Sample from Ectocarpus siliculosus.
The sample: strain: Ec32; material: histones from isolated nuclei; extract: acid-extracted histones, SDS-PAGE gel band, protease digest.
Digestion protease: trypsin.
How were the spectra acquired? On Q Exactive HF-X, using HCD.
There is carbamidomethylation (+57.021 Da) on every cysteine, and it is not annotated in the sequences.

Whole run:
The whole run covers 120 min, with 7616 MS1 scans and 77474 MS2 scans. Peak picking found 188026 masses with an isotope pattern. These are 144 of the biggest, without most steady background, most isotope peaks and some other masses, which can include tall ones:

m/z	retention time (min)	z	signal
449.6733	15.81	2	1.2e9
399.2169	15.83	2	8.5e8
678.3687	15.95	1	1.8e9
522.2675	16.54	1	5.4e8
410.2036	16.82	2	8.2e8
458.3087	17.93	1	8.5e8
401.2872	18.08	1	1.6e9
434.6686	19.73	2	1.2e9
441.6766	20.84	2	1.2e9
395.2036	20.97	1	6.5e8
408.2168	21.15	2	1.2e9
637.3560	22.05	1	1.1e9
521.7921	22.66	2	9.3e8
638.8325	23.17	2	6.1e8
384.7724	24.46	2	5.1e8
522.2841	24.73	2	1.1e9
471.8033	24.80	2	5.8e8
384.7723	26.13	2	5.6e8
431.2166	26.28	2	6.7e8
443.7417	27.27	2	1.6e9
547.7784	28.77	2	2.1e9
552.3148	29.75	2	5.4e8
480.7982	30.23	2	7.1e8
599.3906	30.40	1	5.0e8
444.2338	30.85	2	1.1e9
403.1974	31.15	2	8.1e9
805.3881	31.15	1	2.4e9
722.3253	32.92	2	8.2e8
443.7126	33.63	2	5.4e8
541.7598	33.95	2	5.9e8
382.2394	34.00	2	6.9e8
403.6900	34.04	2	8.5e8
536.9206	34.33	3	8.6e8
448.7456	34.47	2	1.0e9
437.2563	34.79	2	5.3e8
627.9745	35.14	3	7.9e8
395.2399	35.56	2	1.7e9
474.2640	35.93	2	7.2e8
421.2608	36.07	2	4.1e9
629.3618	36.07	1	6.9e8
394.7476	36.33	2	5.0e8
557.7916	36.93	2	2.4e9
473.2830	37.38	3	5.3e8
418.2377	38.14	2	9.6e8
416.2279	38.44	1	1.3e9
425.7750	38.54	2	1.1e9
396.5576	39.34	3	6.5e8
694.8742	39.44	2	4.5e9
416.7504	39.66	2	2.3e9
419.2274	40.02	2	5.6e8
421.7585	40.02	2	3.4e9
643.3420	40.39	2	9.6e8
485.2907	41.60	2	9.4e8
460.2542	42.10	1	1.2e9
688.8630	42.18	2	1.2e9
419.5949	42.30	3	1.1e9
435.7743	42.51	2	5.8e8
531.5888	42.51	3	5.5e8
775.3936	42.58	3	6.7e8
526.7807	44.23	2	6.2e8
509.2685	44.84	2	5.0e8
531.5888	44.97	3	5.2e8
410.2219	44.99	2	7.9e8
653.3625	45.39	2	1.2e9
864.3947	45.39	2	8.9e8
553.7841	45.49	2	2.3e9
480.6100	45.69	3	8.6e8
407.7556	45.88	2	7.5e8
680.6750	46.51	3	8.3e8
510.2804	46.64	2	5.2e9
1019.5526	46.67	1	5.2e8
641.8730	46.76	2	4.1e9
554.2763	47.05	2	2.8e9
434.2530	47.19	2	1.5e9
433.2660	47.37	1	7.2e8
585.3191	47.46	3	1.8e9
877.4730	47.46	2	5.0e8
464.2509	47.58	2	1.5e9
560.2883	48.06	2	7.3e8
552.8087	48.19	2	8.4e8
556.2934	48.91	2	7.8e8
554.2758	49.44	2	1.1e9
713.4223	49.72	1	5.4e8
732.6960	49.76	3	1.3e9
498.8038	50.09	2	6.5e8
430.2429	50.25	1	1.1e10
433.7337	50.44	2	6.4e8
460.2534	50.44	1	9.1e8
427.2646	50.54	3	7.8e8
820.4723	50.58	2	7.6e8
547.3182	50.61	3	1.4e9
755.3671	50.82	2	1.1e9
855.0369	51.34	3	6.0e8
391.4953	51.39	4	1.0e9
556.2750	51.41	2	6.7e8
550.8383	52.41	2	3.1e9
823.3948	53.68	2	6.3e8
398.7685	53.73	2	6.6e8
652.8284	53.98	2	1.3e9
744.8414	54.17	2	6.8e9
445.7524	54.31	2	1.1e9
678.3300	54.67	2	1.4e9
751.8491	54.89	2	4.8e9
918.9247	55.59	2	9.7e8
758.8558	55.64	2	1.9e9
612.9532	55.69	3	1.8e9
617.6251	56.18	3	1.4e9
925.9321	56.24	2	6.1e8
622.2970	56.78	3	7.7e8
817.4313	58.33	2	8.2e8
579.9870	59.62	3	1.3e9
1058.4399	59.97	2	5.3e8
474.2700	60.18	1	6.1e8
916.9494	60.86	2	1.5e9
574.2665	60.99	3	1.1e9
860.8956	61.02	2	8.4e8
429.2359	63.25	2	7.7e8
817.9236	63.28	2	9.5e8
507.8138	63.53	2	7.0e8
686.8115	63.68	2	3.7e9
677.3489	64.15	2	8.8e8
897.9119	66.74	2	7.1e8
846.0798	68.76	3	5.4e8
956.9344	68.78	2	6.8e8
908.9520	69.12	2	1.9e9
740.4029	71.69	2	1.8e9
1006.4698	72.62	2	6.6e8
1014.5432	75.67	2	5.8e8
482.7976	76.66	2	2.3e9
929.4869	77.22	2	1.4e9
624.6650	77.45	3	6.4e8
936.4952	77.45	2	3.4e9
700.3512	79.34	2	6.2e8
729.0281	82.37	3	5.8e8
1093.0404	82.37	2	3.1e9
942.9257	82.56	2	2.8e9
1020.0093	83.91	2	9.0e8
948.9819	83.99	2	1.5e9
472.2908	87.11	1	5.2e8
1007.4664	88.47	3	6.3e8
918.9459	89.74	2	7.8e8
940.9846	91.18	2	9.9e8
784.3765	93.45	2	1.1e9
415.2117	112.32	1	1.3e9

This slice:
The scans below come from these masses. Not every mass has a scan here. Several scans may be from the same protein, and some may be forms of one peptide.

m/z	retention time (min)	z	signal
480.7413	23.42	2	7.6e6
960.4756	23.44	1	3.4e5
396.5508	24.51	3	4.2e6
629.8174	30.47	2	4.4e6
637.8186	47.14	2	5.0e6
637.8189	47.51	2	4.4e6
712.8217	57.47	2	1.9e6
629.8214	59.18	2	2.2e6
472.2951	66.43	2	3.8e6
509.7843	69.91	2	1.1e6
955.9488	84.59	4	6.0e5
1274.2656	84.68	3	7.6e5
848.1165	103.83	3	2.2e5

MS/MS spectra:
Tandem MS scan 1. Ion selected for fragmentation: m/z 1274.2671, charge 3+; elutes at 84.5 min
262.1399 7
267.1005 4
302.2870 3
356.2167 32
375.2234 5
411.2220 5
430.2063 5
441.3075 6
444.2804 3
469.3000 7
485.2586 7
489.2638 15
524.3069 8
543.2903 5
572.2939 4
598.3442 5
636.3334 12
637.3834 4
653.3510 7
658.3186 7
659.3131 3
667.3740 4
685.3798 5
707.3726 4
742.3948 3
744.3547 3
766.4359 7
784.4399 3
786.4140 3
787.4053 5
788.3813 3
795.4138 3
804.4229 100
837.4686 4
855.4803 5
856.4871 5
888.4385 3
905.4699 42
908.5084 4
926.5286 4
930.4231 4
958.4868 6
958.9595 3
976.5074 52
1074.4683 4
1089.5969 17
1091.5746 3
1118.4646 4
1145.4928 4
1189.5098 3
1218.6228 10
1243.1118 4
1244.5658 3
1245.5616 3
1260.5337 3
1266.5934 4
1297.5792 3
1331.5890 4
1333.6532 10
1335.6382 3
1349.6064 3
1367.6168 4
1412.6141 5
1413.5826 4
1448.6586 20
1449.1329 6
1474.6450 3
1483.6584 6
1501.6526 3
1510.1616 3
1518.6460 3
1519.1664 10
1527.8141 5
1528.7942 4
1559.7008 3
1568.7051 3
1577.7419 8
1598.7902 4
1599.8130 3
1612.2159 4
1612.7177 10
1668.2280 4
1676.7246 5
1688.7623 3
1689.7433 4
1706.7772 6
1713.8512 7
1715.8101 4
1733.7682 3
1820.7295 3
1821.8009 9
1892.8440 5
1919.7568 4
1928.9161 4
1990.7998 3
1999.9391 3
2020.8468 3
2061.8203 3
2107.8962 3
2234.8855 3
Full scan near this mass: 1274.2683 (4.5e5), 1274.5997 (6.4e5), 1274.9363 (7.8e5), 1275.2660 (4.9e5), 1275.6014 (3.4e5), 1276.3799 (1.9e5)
Rank 1: LELIESVAAATEKGDADSQADEEDDEIATPAFNIDK
Confidence in the match: 0.99
Protein: Uncharacterized protein (Esi_0159_0052, D7FLE8)
Fragment ions:
| m/z | ion |
|---|---|
| 262.1399 | y2 |
| 375.2234 | y3 |
| 489.2638 | y4 |
| 636.3334 | y5 |
| 707.3726 | y6 |
| 804.4229 | y7 |
| 905.4699 | y8 |
| 976.5074 | y9 |
| 1089.5969 | y10 |
| 1218.6228 | y11 |
| 1333.6532 | y12 |
| 1577.7419 | y14 |
| 1706.7772 | y15 |
| 1821.8009 | y16 |
| 1892.8440 | y17 |
| 2107.8962 | y19 |
| 1297.5792 | y24^2 |
| 1412.6141 | y26^2 |
| 1483.6584 | y28^2 |
| 1519.1664 | y29^2 |
| 1568.7051 | y30^2 |
| 1612.2159 | y31^2 |
| 1676.7246 | y32^2 |
| 356.2167 | b3 |
| 469.3000 | b4 |
| 598.3442 | b5 |
| 685.3798 | b6 |
| 784.4399 | b7 |
| 855.4803 | b8 |
| 926.5286 | b9 |
| 1527.8141 | b15 |
| 1713.8512 | b17 |
| 1928.9161 | b19 |
| 1244.5658 | b24^2 |
| 786.4140 | y7-18 |
| 787.4053 | y7-17 |
| 888.4385 | y8-17 |
| 958.4868 | y9-18 |
| 658.3186 | y12-18^2 |
| 1559.7008 | y14-18 |
| 1688.7623 | y15-18 |
| 1689.7433 | y15-17 |
| 1474.6450 | y28-18^2 |
| 1510.1616 | y29-18^2 |
| 1668.2280 | y32-17^2 |
| 667.3740 | b6-18 |
| 766.4359 | b7-18 |
| 837.4686 | b8-18 |
| 908.5084 | b9-18 |
| 441.3075 | a4 |
| 430.2063 | int(PAFN) |
| 485.2586 | int(ELIE) |
| 543.2903 | int(PAFNI) |
| 856.4871 | b8 M+1 |
| 1612.7177 | y31^2 M+1 |

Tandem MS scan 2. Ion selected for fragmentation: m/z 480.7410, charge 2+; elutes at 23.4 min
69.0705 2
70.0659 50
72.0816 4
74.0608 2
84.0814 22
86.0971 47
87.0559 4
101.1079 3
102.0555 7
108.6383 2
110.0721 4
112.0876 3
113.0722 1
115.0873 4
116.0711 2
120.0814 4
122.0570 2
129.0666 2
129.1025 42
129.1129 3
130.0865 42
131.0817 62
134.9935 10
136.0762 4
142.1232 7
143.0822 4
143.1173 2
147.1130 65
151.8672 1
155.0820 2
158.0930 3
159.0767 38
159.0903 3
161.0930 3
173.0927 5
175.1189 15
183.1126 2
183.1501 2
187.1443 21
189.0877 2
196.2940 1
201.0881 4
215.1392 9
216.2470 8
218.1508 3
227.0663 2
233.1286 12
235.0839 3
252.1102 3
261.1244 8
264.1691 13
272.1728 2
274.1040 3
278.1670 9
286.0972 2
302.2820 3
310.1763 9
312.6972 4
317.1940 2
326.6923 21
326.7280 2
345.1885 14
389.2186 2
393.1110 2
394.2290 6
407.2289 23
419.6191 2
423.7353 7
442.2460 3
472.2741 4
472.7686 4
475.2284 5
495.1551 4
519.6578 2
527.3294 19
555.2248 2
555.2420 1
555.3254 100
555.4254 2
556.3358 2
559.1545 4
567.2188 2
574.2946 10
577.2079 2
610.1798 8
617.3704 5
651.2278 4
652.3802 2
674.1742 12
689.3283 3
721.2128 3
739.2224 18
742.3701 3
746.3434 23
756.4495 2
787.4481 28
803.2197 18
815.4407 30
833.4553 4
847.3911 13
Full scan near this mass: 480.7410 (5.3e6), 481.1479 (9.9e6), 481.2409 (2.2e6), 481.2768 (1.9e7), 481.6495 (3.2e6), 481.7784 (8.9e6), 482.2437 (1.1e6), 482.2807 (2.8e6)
Rank 1: ITGDVNADR
Confidence in the match: 0.90
Protein: Uncharacterized protein (Esi_0159_0052, D7FLE8)
Fragment ions:
| m/z | ion |
|---|---|
| 175.1189 | y1 |
| 475.2284 | y4 |
| 574.2946 | y5 |
| 689.3283 | y6 |
| 746.3434 | y7 |
| 847.3911 | y8 |
| 215.1392 | b2 |
| 158.0930 | y1-17 |
| 187.1443 | a2 |
| 72.0816 | Imm-V |
| 74.0608 | Imm-T |
| 86.0971 | Imm-L/I |
| 87.0559 | Imm-N |
| 112.0876 | Imm-R-17 |
| 129.1129 | Imm-R |
Probably mixed in: STRPLPYK (2+, m/z 481.28): y1 147.1130, b2 189.0877, y2 310.1763, b3 345.1885, y3 407.2289, b5 555.3254, y5 617.3704, b6 652.3802, b7 815.4407

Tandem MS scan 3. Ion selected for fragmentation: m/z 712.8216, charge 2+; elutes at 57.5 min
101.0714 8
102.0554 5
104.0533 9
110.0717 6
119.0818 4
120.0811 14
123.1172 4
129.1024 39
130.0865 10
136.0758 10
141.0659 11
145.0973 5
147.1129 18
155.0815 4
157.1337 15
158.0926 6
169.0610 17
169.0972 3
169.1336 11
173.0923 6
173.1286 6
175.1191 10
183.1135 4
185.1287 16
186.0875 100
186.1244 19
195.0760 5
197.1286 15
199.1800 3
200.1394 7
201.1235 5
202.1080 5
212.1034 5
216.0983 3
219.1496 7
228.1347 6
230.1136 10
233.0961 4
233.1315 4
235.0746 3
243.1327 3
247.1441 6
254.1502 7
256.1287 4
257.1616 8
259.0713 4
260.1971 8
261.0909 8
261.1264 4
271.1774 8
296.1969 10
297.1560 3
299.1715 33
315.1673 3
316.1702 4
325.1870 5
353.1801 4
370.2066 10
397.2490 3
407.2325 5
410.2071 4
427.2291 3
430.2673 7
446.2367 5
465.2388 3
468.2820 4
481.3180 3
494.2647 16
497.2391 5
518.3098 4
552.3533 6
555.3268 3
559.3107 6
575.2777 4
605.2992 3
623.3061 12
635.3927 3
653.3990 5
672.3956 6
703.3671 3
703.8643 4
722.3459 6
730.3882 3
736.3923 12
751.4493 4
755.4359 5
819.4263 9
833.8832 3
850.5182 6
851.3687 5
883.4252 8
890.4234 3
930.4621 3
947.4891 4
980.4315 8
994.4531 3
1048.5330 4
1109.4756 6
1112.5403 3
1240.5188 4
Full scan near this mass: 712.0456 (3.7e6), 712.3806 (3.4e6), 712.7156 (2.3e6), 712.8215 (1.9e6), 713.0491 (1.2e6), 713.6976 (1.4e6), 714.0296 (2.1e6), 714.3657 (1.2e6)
Rank 1: ALMEEEFEAAER
Confidence in the match: 0.90
Protein: Uncharacterized protein (Esi_0159_0052, D7FLE8)
Fragment ions:
| m/z | ion |
|---|---|
| 175.1191 | y1 |
| 446.2367 | y4 |
| 575.2777 | y5 |
| 722.3459 | y6 |
| 980.4315 | y8 |
| 1109.4756 | y9 |
| 1240.5188 | y10 |
| 185.1287 | b2 |
| 316.1702 | b3 |
| 158.0926 | y1-17 |
| 157.1337 | a2 |
| 102.0554 | Imm-E |
| 104.0533 | Imm-M |
| 120.0811 | Imm-F |
Probably mixed in: ANIAGKPVVTATQM(ox)LESM(ox)IK (3+, m/z 712.05): y1 147.1129, b2 186.0875, y2 260.1971, b3 299.1715, b4 370.2066, y3 407.2325, b5 427.2291, y4 494.2647, b6 555.3268, y5 623.3061, y6 736.3923, b8 751.4493, b9 850.5182, y7 883.4252, y9 1112.5403

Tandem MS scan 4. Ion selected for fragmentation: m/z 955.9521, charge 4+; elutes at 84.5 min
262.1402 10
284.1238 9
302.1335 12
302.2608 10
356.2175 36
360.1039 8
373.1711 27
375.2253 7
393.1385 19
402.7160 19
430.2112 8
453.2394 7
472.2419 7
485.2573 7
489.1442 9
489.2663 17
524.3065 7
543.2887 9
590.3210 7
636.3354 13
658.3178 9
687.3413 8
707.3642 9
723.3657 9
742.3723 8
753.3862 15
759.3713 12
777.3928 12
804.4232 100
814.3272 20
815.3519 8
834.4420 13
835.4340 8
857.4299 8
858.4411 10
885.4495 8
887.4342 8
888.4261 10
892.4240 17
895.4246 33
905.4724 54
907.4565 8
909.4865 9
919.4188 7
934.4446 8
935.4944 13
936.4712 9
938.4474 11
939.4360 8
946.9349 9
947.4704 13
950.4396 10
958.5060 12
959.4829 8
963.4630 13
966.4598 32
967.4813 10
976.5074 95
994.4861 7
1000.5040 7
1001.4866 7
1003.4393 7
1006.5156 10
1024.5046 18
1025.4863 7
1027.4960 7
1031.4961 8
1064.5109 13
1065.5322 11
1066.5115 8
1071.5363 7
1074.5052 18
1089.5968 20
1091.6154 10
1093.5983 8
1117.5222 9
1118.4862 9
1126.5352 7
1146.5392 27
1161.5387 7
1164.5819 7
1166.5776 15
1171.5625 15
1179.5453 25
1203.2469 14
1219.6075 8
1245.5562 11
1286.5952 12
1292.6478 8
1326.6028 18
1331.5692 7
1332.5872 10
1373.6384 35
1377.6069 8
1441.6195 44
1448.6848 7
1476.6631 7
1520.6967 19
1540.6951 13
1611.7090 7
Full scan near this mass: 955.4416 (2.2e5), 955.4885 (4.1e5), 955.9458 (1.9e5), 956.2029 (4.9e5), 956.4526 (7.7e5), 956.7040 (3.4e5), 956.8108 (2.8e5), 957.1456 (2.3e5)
The same neutral mass as scan 1, in a different charge state and at about the same time. Shared peaks include scan 1's y3, y4, y5, y6, y7, y8, y9 and y10.
Rank 1: LELIESVAAATEKGDADSQADEEDDEIATPAFNIDK
Confidence in the match: 0.90
Protein: Uncharacterized protein (Esi_0159_0052, D7FLE8)
Fragment ions:
| m/z | ion |
|---|---|
| 262.1402 | y2 |
| 375.2253 | y3 |
| 489.2663 | y4 |
| 636.3354 | y5 |
| 707.3642 | y6 |
| 804.4232 | y7 |
| 402.7160 | y7^2 |
| 905.4724 | y8 |
| 453.2394 | y8^2 |
| 976.5074 | y9 |
| 1089.5968 | y10 |
| 1448.6848 | y13 |
| 356.2175 | b3 |
| 857.4299 | b17^2 |
| 1000.5040 | b20^2 |
| 472.2419 | y4-17 |
| 958.5060 | y9-18 |
| 959.4829 | y9-17 |
| 892.4240 | b18-17^2 |
| 284.1238 | int(ATE-18) |
| 302.1335 | int(ATE) |
| 360.1039 | int(EDD) |
| 373.1711 | int(AATE) |
| 430.2112 | int(PAFN) |
| 485.2573 | int(ELIE) |
| 489.1442 | int(DEED) |
| 543.2887 | int(PAFNI) |
| 658.3178 | int(PAFNID) |

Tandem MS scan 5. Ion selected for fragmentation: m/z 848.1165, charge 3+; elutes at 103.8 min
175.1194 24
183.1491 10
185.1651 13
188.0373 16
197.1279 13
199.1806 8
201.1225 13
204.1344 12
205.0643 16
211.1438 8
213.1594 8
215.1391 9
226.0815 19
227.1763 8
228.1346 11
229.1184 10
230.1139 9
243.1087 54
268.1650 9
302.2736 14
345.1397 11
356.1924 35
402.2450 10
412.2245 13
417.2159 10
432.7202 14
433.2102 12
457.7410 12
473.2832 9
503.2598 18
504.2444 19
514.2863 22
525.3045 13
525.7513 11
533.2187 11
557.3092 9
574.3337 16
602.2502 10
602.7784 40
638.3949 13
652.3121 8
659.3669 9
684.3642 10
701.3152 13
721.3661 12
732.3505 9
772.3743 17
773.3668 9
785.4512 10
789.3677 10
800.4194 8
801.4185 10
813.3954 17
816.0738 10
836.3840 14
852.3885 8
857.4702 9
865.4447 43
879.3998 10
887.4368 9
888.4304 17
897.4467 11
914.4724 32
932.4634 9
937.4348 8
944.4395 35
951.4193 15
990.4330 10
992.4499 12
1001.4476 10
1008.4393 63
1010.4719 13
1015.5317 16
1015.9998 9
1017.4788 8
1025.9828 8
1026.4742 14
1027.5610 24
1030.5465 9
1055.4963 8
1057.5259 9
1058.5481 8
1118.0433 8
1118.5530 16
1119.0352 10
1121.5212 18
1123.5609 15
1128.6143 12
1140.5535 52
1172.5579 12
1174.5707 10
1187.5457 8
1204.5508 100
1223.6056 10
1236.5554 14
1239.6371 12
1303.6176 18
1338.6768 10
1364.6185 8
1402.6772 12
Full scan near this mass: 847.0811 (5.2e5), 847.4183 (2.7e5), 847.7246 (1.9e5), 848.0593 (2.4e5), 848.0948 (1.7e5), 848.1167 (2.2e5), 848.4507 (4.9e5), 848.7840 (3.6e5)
Rank 1: NQIFPSLNLLVVPVEM(ox)EVANDGK
Confidence in the match: 0.99
Protein: Uncharacterized protein (Esi_0159_0052, D7FLE8)
Fragment ions:
| m/z | ion |
|---|---|
| 204.1344 | y2 |
| 504.2444 | y5 |
| 732.3505 | y7 |
| 1008.4393 | y9 |
| 1204.5508 | y11 |
| 602.7784 | y11^2 |
| 1303.6176 | y12 |
| 652.3121 | y12^2 |
| 1402.6772 | y13 |
| 243.1087 | b2 |
| 356.1924 | b3 |
| 503.2598 | b4 |
| 914.4724 | b8 |
| 1027.5610 | b9 |
| 1140.5535 | y11-64 |
| 226.0815 | b2-17 |
| 897.4467 | b8-17 |
| 525.3045 | int(PSLNL) |
| 602.2502 | int(PVEM(ox)E) |
| 701.3152 | int(PVEM(ox)EV) |
Probably mixed in: GM(ox)PTSLWVSTTQDLGDDM(ox)TANLR (3+, m/z 847.73): y1 175.1194, b2 205.0643, y3 402.2450, y4 473.2832, y5 574.3337, y6 721.3661, b8 888.4304, y8 951.4193, y10 1121.5212, y11 1236.5554, y12 1364.6185

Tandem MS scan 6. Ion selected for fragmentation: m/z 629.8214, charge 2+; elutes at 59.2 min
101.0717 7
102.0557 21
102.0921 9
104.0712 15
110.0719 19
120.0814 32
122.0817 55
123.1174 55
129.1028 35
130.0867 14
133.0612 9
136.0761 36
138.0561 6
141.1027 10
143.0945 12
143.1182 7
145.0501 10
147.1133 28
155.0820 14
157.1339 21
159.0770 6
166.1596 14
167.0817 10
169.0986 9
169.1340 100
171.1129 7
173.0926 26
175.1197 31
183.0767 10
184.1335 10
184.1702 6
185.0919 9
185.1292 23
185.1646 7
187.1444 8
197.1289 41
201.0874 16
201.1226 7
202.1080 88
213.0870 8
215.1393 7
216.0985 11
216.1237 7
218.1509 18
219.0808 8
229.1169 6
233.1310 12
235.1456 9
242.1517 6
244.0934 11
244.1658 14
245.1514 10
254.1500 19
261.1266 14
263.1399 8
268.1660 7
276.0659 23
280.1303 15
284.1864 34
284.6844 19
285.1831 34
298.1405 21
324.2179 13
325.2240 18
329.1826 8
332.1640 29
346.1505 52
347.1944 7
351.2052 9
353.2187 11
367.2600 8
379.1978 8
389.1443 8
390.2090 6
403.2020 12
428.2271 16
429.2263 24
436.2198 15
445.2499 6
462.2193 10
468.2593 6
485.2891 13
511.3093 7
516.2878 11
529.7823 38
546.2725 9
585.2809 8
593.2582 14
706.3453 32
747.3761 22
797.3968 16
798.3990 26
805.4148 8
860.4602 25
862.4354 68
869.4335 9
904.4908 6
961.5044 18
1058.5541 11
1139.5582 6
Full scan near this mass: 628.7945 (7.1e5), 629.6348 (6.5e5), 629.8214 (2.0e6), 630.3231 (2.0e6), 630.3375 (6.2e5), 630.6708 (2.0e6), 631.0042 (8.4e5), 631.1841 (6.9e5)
Rank 1: EAPVGVLMDEAK
Confidence in the match: 0.99
Protein: Uncharacterized protein (Esi_0159_0052, D7FLE8)
Fragment ions:
| m/z | ion |
|---|---|
| 147.1133 | y1 |
| 218.1509 | y2 |
| 347.1944 | y3 |
| 462.2193 | y4 |
| 593.2582 | y5 |
| 706.3453 | y6 |
| 805.4148 | y7 |
| 862.4354 | y8 |
| 961.5044 | y9 |
| 1058.5541 | y10 |
| 529.7823 | y10^2 |
| 201.0874 | b2 |
| 298.1405 | b3 |
| 129.1028 | y1-18 |
| 130.0867 | y1-17 |
| 201.1226 | y2-17 |
| 329.1826 | y3-18 |
| 183.0767 | b2-18 |
| 280.1303 | b3-18 |
| 379.1978 | b4-18 |
| 436.2198 | b5-18 |
| 102.0557 | a1 |
| 173.0926 | a2 |
| 254.1500 | int(PVG) |
| 268.1660 | int(APV) |
| 353.2187 | int(PVGV) |

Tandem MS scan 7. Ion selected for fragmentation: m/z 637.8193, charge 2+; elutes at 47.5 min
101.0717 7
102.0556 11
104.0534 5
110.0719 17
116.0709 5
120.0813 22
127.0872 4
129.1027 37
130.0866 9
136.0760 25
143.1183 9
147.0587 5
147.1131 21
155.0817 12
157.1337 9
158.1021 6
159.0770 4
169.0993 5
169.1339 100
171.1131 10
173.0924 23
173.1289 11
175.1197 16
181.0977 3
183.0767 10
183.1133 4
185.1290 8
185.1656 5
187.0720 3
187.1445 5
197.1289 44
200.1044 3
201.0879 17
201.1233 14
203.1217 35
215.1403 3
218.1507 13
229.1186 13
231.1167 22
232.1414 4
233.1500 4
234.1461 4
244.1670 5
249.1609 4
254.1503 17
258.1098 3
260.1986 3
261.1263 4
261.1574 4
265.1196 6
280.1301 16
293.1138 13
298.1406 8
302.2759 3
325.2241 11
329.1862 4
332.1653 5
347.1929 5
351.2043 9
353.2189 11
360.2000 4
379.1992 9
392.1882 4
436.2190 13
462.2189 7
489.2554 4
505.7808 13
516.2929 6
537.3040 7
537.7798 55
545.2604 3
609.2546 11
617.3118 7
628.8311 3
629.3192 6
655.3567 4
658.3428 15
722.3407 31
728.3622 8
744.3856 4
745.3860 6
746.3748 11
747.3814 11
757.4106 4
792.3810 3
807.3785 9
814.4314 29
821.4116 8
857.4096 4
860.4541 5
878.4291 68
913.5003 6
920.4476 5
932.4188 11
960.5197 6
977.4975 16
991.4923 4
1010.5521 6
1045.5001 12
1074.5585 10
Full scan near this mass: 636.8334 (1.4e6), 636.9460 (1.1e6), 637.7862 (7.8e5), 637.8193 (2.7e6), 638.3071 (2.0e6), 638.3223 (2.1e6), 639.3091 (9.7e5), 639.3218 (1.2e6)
Relative to scan 6, the neutral mass is about 16.00 Da heavier. The peaks in common include that scan's b2, b3, y1, y2, y3 and y4. Moved by the same mass: that scan's y5 to 609.2546, y6 to 722.3407, y7 to 821.4116, y8 to 878.4291, y9 to 977.4975.
Rank 1: EAPVGVLM(ox)DEAK
Confidence in the match: 0.99
Protein: Uncharacterized protein (Esi_0159_0052, D7FLE8)
Fragment ions:
| m/z | ion |
|---|---|
| 147.1131 | y1 |
| 218.1507 | y2 |
| 347.1929 | y3 |
| 462.2189 | y4 |
| 609.2546 | y5 |
| 722.3407 | y6 |
| 821.4116 | y7 |
| 878.4291 | y8 |
| 977.4975 | y9 |
| 489.2554 | y9^2 |
| 1074.5585 | y10 |
| 537.7798 | y10^2 |
| 201.0879 | b2 |
| 298.1406 | b3 |
| 129.1027 | y1-18 |
| 130.0866 | y1-17 |
| 201.1233 | y2-17 |
| 329.1862 | y3-18 |
| 545.2604 | y5-64 |
| 658.3428 | y6-64 |
| 757.4106 | y7-64 |
| 814.4314 | y8-64 |
| 913.5003 | y9-64 |
| 1010.5521 | y10-64 |
| 505.7808 | y10-64^2 |
| 183.0767 | b2-18 |
| 280.1301 | b3-18 |
| 379.1992 | b4-18 |
| 436.2190 | b5-18 |
| 102.0556 | a1 |
| 173.0924 | a2 |
| 254.1503 | int(PVG) |
| 353.2189 | int(PVGV) |
| 104.0534 | Imm-M |

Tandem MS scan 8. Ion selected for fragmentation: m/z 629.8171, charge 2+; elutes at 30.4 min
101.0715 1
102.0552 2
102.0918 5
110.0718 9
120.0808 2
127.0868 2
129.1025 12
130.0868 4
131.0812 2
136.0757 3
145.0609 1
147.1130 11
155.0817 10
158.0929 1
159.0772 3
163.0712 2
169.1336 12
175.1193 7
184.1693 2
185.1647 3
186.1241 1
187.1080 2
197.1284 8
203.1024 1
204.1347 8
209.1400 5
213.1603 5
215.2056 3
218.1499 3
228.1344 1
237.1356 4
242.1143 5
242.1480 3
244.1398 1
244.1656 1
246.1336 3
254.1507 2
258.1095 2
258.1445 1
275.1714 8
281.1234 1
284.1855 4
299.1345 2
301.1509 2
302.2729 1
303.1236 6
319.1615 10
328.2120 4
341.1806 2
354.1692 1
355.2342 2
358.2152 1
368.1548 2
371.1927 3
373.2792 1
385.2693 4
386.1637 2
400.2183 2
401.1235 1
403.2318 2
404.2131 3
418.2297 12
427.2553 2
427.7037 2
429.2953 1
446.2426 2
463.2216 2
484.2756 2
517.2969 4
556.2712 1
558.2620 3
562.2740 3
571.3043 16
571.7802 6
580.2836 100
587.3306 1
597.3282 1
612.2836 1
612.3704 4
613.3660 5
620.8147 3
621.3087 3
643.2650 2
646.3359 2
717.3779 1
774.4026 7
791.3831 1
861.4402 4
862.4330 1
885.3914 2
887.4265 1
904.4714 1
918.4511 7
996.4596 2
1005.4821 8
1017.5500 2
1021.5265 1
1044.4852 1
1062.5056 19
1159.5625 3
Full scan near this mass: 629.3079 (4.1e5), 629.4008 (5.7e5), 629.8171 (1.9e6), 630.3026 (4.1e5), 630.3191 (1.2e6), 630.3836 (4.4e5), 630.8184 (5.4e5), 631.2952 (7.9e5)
Rank 1: VPGSGSGAELEGAK
Confidence in the match: 0.99
Protein: Uncharacterized protein (Esi_0159_0052, D7FLE8)
Fragment ions:
| m/z | ion |
|---|---|
| 147.1130 | y1 |
| 218.1499 | y2 |
| 275.1714 | y3 |
| 404.2131 | y4 |
| 517.2969 | y5 |
| 646.3359 | y6 |
| 717.3779 | y7 |
| 774.4026 | y8 |
| 861.4402 | y9 |
| 918.4511 | y10 |
| 1005.4821 | y11 |
| 1062.5056 | y12 |
| 1159.5625 | y13 |
| 580.2836 | y13^2 |
| 197.1284 | b2 |
| 254.1507 | b3 |
| 341.1806 | b4 |
| 129.1025 | y1-18 |
| 130.0868 | y1-17 |
| 258.1445 | y3-17 |
| 1044.4852 | y12-18 |
| 169.1336 | a2 |
| 620.8147 | parent-18^2 |
| 621.3087 | parent-17^2 |
| 127.0868 | int(PG-28) |
| 145.0609 | int(GS) |
| 155.0817 | int(PG) |
| 242.1143 | int(PGS) |
| 258.1095 | int(GAE) |
| 299.1345 | int(PGSG) |
| 371.1927 | int(GAEL) |
| 102.0552 | Imm-E |

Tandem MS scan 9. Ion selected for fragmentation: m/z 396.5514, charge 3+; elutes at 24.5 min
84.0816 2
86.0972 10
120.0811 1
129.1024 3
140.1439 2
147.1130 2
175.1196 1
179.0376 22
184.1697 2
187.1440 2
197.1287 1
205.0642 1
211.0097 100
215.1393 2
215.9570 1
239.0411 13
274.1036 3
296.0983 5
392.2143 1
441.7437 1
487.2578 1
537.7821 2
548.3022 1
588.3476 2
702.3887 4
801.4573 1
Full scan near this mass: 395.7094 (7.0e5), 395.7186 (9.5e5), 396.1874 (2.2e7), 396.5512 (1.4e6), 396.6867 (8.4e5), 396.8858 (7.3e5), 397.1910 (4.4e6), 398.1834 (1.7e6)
Relative to scan 2, this peptide measures about 227.16 Da heavier. Recurring here: scan 2's b2. Shifted by that mass: that scan's y4 to 702.3887 (y6 here), y5 to 801.4573 (y7 here).
Rank 1: ITGDVNADRVK
Confidence in the match: 0.90
Protein: Uncharacterized protein (Esi_0159_0052, D7FLE8)
Fragment ions:
| m/z | ion |
|---|---|
| 147.1130 | y1 |
| 588.3476 | y5 |
| 702.3887 | y6 |
| 801.4573 | y7 |
| 487.2578 | y9^2 |
| 537.7821 | y10^2 |
| 215.1393 | b2 |
| 129.1024 | y1-18 |
| 197.1287 | b2-18 |
| 187.1440 | a2 |
| 84.0816 | Imm-K-17 |
| 86.0972 | Imm-L/I |

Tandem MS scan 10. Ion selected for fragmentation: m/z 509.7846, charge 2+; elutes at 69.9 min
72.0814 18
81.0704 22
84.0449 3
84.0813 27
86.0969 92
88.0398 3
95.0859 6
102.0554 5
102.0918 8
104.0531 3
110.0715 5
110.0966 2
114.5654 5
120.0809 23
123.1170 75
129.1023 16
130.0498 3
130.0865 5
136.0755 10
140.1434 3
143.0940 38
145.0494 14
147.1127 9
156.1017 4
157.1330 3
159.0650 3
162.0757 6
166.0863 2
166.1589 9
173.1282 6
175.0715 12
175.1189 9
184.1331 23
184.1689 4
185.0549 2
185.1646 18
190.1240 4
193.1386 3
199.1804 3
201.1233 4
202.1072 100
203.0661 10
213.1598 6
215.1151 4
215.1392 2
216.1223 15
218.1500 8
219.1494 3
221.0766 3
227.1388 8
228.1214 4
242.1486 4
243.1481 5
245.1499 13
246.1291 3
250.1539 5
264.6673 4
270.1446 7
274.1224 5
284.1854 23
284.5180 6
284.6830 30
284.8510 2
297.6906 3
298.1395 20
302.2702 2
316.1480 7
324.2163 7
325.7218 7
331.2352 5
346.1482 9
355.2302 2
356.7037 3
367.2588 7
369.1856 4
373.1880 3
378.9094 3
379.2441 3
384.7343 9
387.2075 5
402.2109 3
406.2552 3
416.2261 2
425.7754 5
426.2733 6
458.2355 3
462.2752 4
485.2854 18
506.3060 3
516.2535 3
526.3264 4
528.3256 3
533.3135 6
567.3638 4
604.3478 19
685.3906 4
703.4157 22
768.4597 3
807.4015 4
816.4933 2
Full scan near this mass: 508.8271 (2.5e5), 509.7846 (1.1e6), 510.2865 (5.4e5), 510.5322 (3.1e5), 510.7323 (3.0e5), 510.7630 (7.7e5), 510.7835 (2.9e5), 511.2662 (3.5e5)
Rank 1: DSIVAAMLAK
Confidence in the match: 0.99
Protein: Uncharacterized protein (Esi_0159_0052, D7FLE8)
Fragment ions:
| m/z | ion |
|---|---|
| 147.1127 | y1 |
| 218.1500 | y2 |
| 331.2352 | y3 |
| 462.2752 | y4 |
| 533.3135 | y5 |
| 604.3478 | y6 |
| 703.4157 | y7 |
| 816.4933 | y8 |
| 203.0661 | b2 |
| 316.1480 | b3 |
| 129.1023 | y1-18 |
| 130.0865 | y1-17 |
| 201.1233 | y2-17 |
| 185.0549 | b2-18 |
| 298.1395 | b3-18 |
| 88.0398 | a1 |
| 175.0715 | a2 |
| 242.1486 | int(VAA) |
| 274.1224 | int(AAM) |
| 373.1880 | int(VAAM) |
| 387.2075 | int(AAML) |
| 72.0814 | Imm-V |
| 84.0813 | Imm-K-17 |
| 86.0969 | Imm-L/I |
| 104.0531 | Imm-M |

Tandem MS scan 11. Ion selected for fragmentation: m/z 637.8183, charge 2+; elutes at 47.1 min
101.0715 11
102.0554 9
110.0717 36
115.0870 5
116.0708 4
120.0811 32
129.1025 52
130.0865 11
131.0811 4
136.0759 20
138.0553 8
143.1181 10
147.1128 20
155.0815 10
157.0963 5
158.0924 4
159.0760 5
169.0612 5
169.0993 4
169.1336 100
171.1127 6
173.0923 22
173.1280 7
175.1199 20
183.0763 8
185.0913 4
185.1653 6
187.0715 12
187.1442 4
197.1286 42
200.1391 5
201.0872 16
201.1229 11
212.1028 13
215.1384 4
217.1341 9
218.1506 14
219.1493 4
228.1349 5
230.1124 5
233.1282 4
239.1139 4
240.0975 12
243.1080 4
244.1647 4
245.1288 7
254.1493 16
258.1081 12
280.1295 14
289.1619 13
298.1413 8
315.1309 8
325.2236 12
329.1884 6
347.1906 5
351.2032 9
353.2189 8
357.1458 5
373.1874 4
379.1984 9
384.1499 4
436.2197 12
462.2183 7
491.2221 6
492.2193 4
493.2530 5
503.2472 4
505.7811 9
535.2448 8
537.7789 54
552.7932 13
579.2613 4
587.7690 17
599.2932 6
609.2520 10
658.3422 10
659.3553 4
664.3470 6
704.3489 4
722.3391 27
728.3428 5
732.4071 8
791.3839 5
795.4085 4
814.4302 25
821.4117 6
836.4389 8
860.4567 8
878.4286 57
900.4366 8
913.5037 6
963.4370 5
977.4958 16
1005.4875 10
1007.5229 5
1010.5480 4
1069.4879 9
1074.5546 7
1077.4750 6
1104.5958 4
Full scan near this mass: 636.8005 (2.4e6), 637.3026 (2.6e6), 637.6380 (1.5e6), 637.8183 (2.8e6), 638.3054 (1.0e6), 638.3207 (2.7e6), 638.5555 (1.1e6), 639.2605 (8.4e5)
Same precursor as scan 7 and at about the same time. Shared peaks include scan 7's y4, y5, y6, y7, y8, y9, y10 and y10^2.
Rank 1: EAPVGVLM(ox)DEAK
Confidence in the match: 0.99
Protein: Uncharacterized protein (Esi_0159_0052, D7FLE8)
Fragment ions:
| m/z | ion |
|---|---|
| 147.1128 | y1 |
| 218.1506 | y2 |
| 347.1906 | y3 |
| 462.2183 | y4 |
| 609.2520 | y5 |
| 722.3391 | y6 |
| 821.4117 | y7 |
| 878.4286 | y8 |
| 977.4958 | y9 |
| 1074.5546 | y10 |
| 537.7789 | y10^2 |
| 201.0872 | b2 |
| 298.1413 | b3 |
| 129.1025 | y1-18 |
| 130.0865 | y1-17 |
| 200.1391 | y2-18 |
| 201.1229 | y2-17 |
| 329.1884 | y3-18 |
| 658.3422 | y6-64 |
| 814.4302 | y8-64 |
| 913.5037 | y9-64 |
| 1010.5480 | y10-64 |
| 505.7811 | y10-64^2 |
| 183.0763 | b2-18 |
| 280.1295 | b3-18 |
| 379.1984 | b4-18 |
| 436.2197 | b5-18 |
| 795.4085 | b8-18 |
| 102.0554 | a1 |
| 173.0923 | a2 |
| 254.1493 | int(PVG) |
| 353.2189 | int(PVGV) |

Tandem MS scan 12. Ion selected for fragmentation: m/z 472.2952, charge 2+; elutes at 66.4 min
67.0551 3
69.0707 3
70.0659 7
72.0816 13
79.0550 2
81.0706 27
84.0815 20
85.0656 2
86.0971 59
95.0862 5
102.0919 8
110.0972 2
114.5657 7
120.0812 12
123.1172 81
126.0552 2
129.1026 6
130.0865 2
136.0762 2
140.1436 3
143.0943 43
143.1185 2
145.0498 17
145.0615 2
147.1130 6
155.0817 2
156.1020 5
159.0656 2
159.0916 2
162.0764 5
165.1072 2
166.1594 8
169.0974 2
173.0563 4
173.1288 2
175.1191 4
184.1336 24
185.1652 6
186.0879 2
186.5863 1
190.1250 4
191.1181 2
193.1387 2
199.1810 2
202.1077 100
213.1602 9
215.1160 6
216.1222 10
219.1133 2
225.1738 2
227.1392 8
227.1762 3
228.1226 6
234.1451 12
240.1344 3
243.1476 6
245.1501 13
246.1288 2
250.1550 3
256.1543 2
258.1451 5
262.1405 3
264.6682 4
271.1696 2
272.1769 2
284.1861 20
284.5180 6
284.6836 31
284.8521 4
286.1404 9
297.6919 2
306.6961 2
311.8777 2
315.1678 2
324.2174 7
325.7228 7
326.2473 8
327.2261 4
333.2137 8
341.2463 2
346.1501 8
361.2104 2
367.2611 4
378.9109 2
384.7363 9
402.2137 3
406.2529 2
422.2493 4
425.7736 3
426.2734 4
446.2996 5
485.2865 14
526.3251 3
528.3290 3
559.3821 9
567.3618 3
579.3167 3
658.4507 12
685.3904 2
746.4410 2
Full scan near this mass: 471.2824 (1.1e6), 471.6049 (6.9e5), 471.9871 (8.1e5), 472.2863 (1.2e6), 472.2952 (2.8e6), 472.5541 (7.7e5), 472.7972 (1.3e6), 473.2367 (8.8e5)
Rank 1: DGIVLLVSK
Confidence in the match: 0.99
Protein: Uncharacterized protein (Esi_0159_0052, D7FLE8)
Fragment ions:
| m/z | ion |
|---|---|
| 147.1130 | y1 |
| 234.1451 | y2 |
| 333.2137 | y3 |
| 446.2996 | y4 |
| 559.3821 | y5 |
| 658.4507 | y6 |
| 173.0563 | b2 |
| 286.1404 | b3 |
| 129.1026 | y1-18 |
| 130.0865 | y1-17 |
| 145.0615 | a2 |
| 258.1451 | a3 |
| 72.0816 | Imm-V |
| 84.0815 | Imm-K-17 |
| 86.0971 | Imm-L/I |

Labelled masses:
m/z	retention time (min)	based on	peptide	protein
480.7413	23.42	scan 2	ITGDVNADR	Uncharacterized protein (D7FLE8)
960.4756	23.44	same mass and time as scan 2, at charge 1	ITGDVNADR	Uncharacterized protein (D7FLE8)
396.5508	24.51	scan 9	ITGDVNADRVK	Uncharacterized protein (D7FLE8)
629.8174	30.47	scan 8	VPGSGSGAELEGAK	Uncharacterized protein (D7FLE8)
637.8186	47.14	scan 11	EAPVGVLM(ox)DEAK	Uncharacterized protein (D7FLE8)
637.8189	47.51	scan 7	EAPVGVLM(ox)DEAK	Uncharacterized protein (D7FLE8)
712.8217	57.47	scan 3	ALMEEEFEAAER	Uncharacterized protein (D7FLE8)
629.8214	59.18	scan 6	EAPVGVLMDEAK	Uncharacterized protein (D7FLE8)
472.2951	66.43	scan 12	DGIVLLVSK	Uncharacterized protein (D7FLE8)
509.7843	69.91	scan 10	DSIVAAMLAK	Uncharacterized protein (D7FLE8)
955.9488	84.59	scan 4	LELIESVAAATEKGDADSQADEEDDEIATPAFNIDK	Uncharacterized protein (D7FLE8)
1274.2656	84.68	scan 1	LELIESVAAATEKGDADSQADEEDDEIATPAFNIDK	Uncharacterized protein (D7FLE8)
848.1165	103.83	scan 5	NQIFPSLNLLVVPVEM(ox)EVANDGK	Uncharacterized protein (D7FLE8)

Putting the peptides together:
- Scans 1, 2, 3, 4, 5, 6, 7, 8, 9, 10, 11 and 12: 9 peptides of Uncharacterized protein (Esi_0159_0052, D7FLE8). These scans cover residues 16-51, 149-159, 168-193, 208-240, 272-283 and 294-302 of its 334 residues.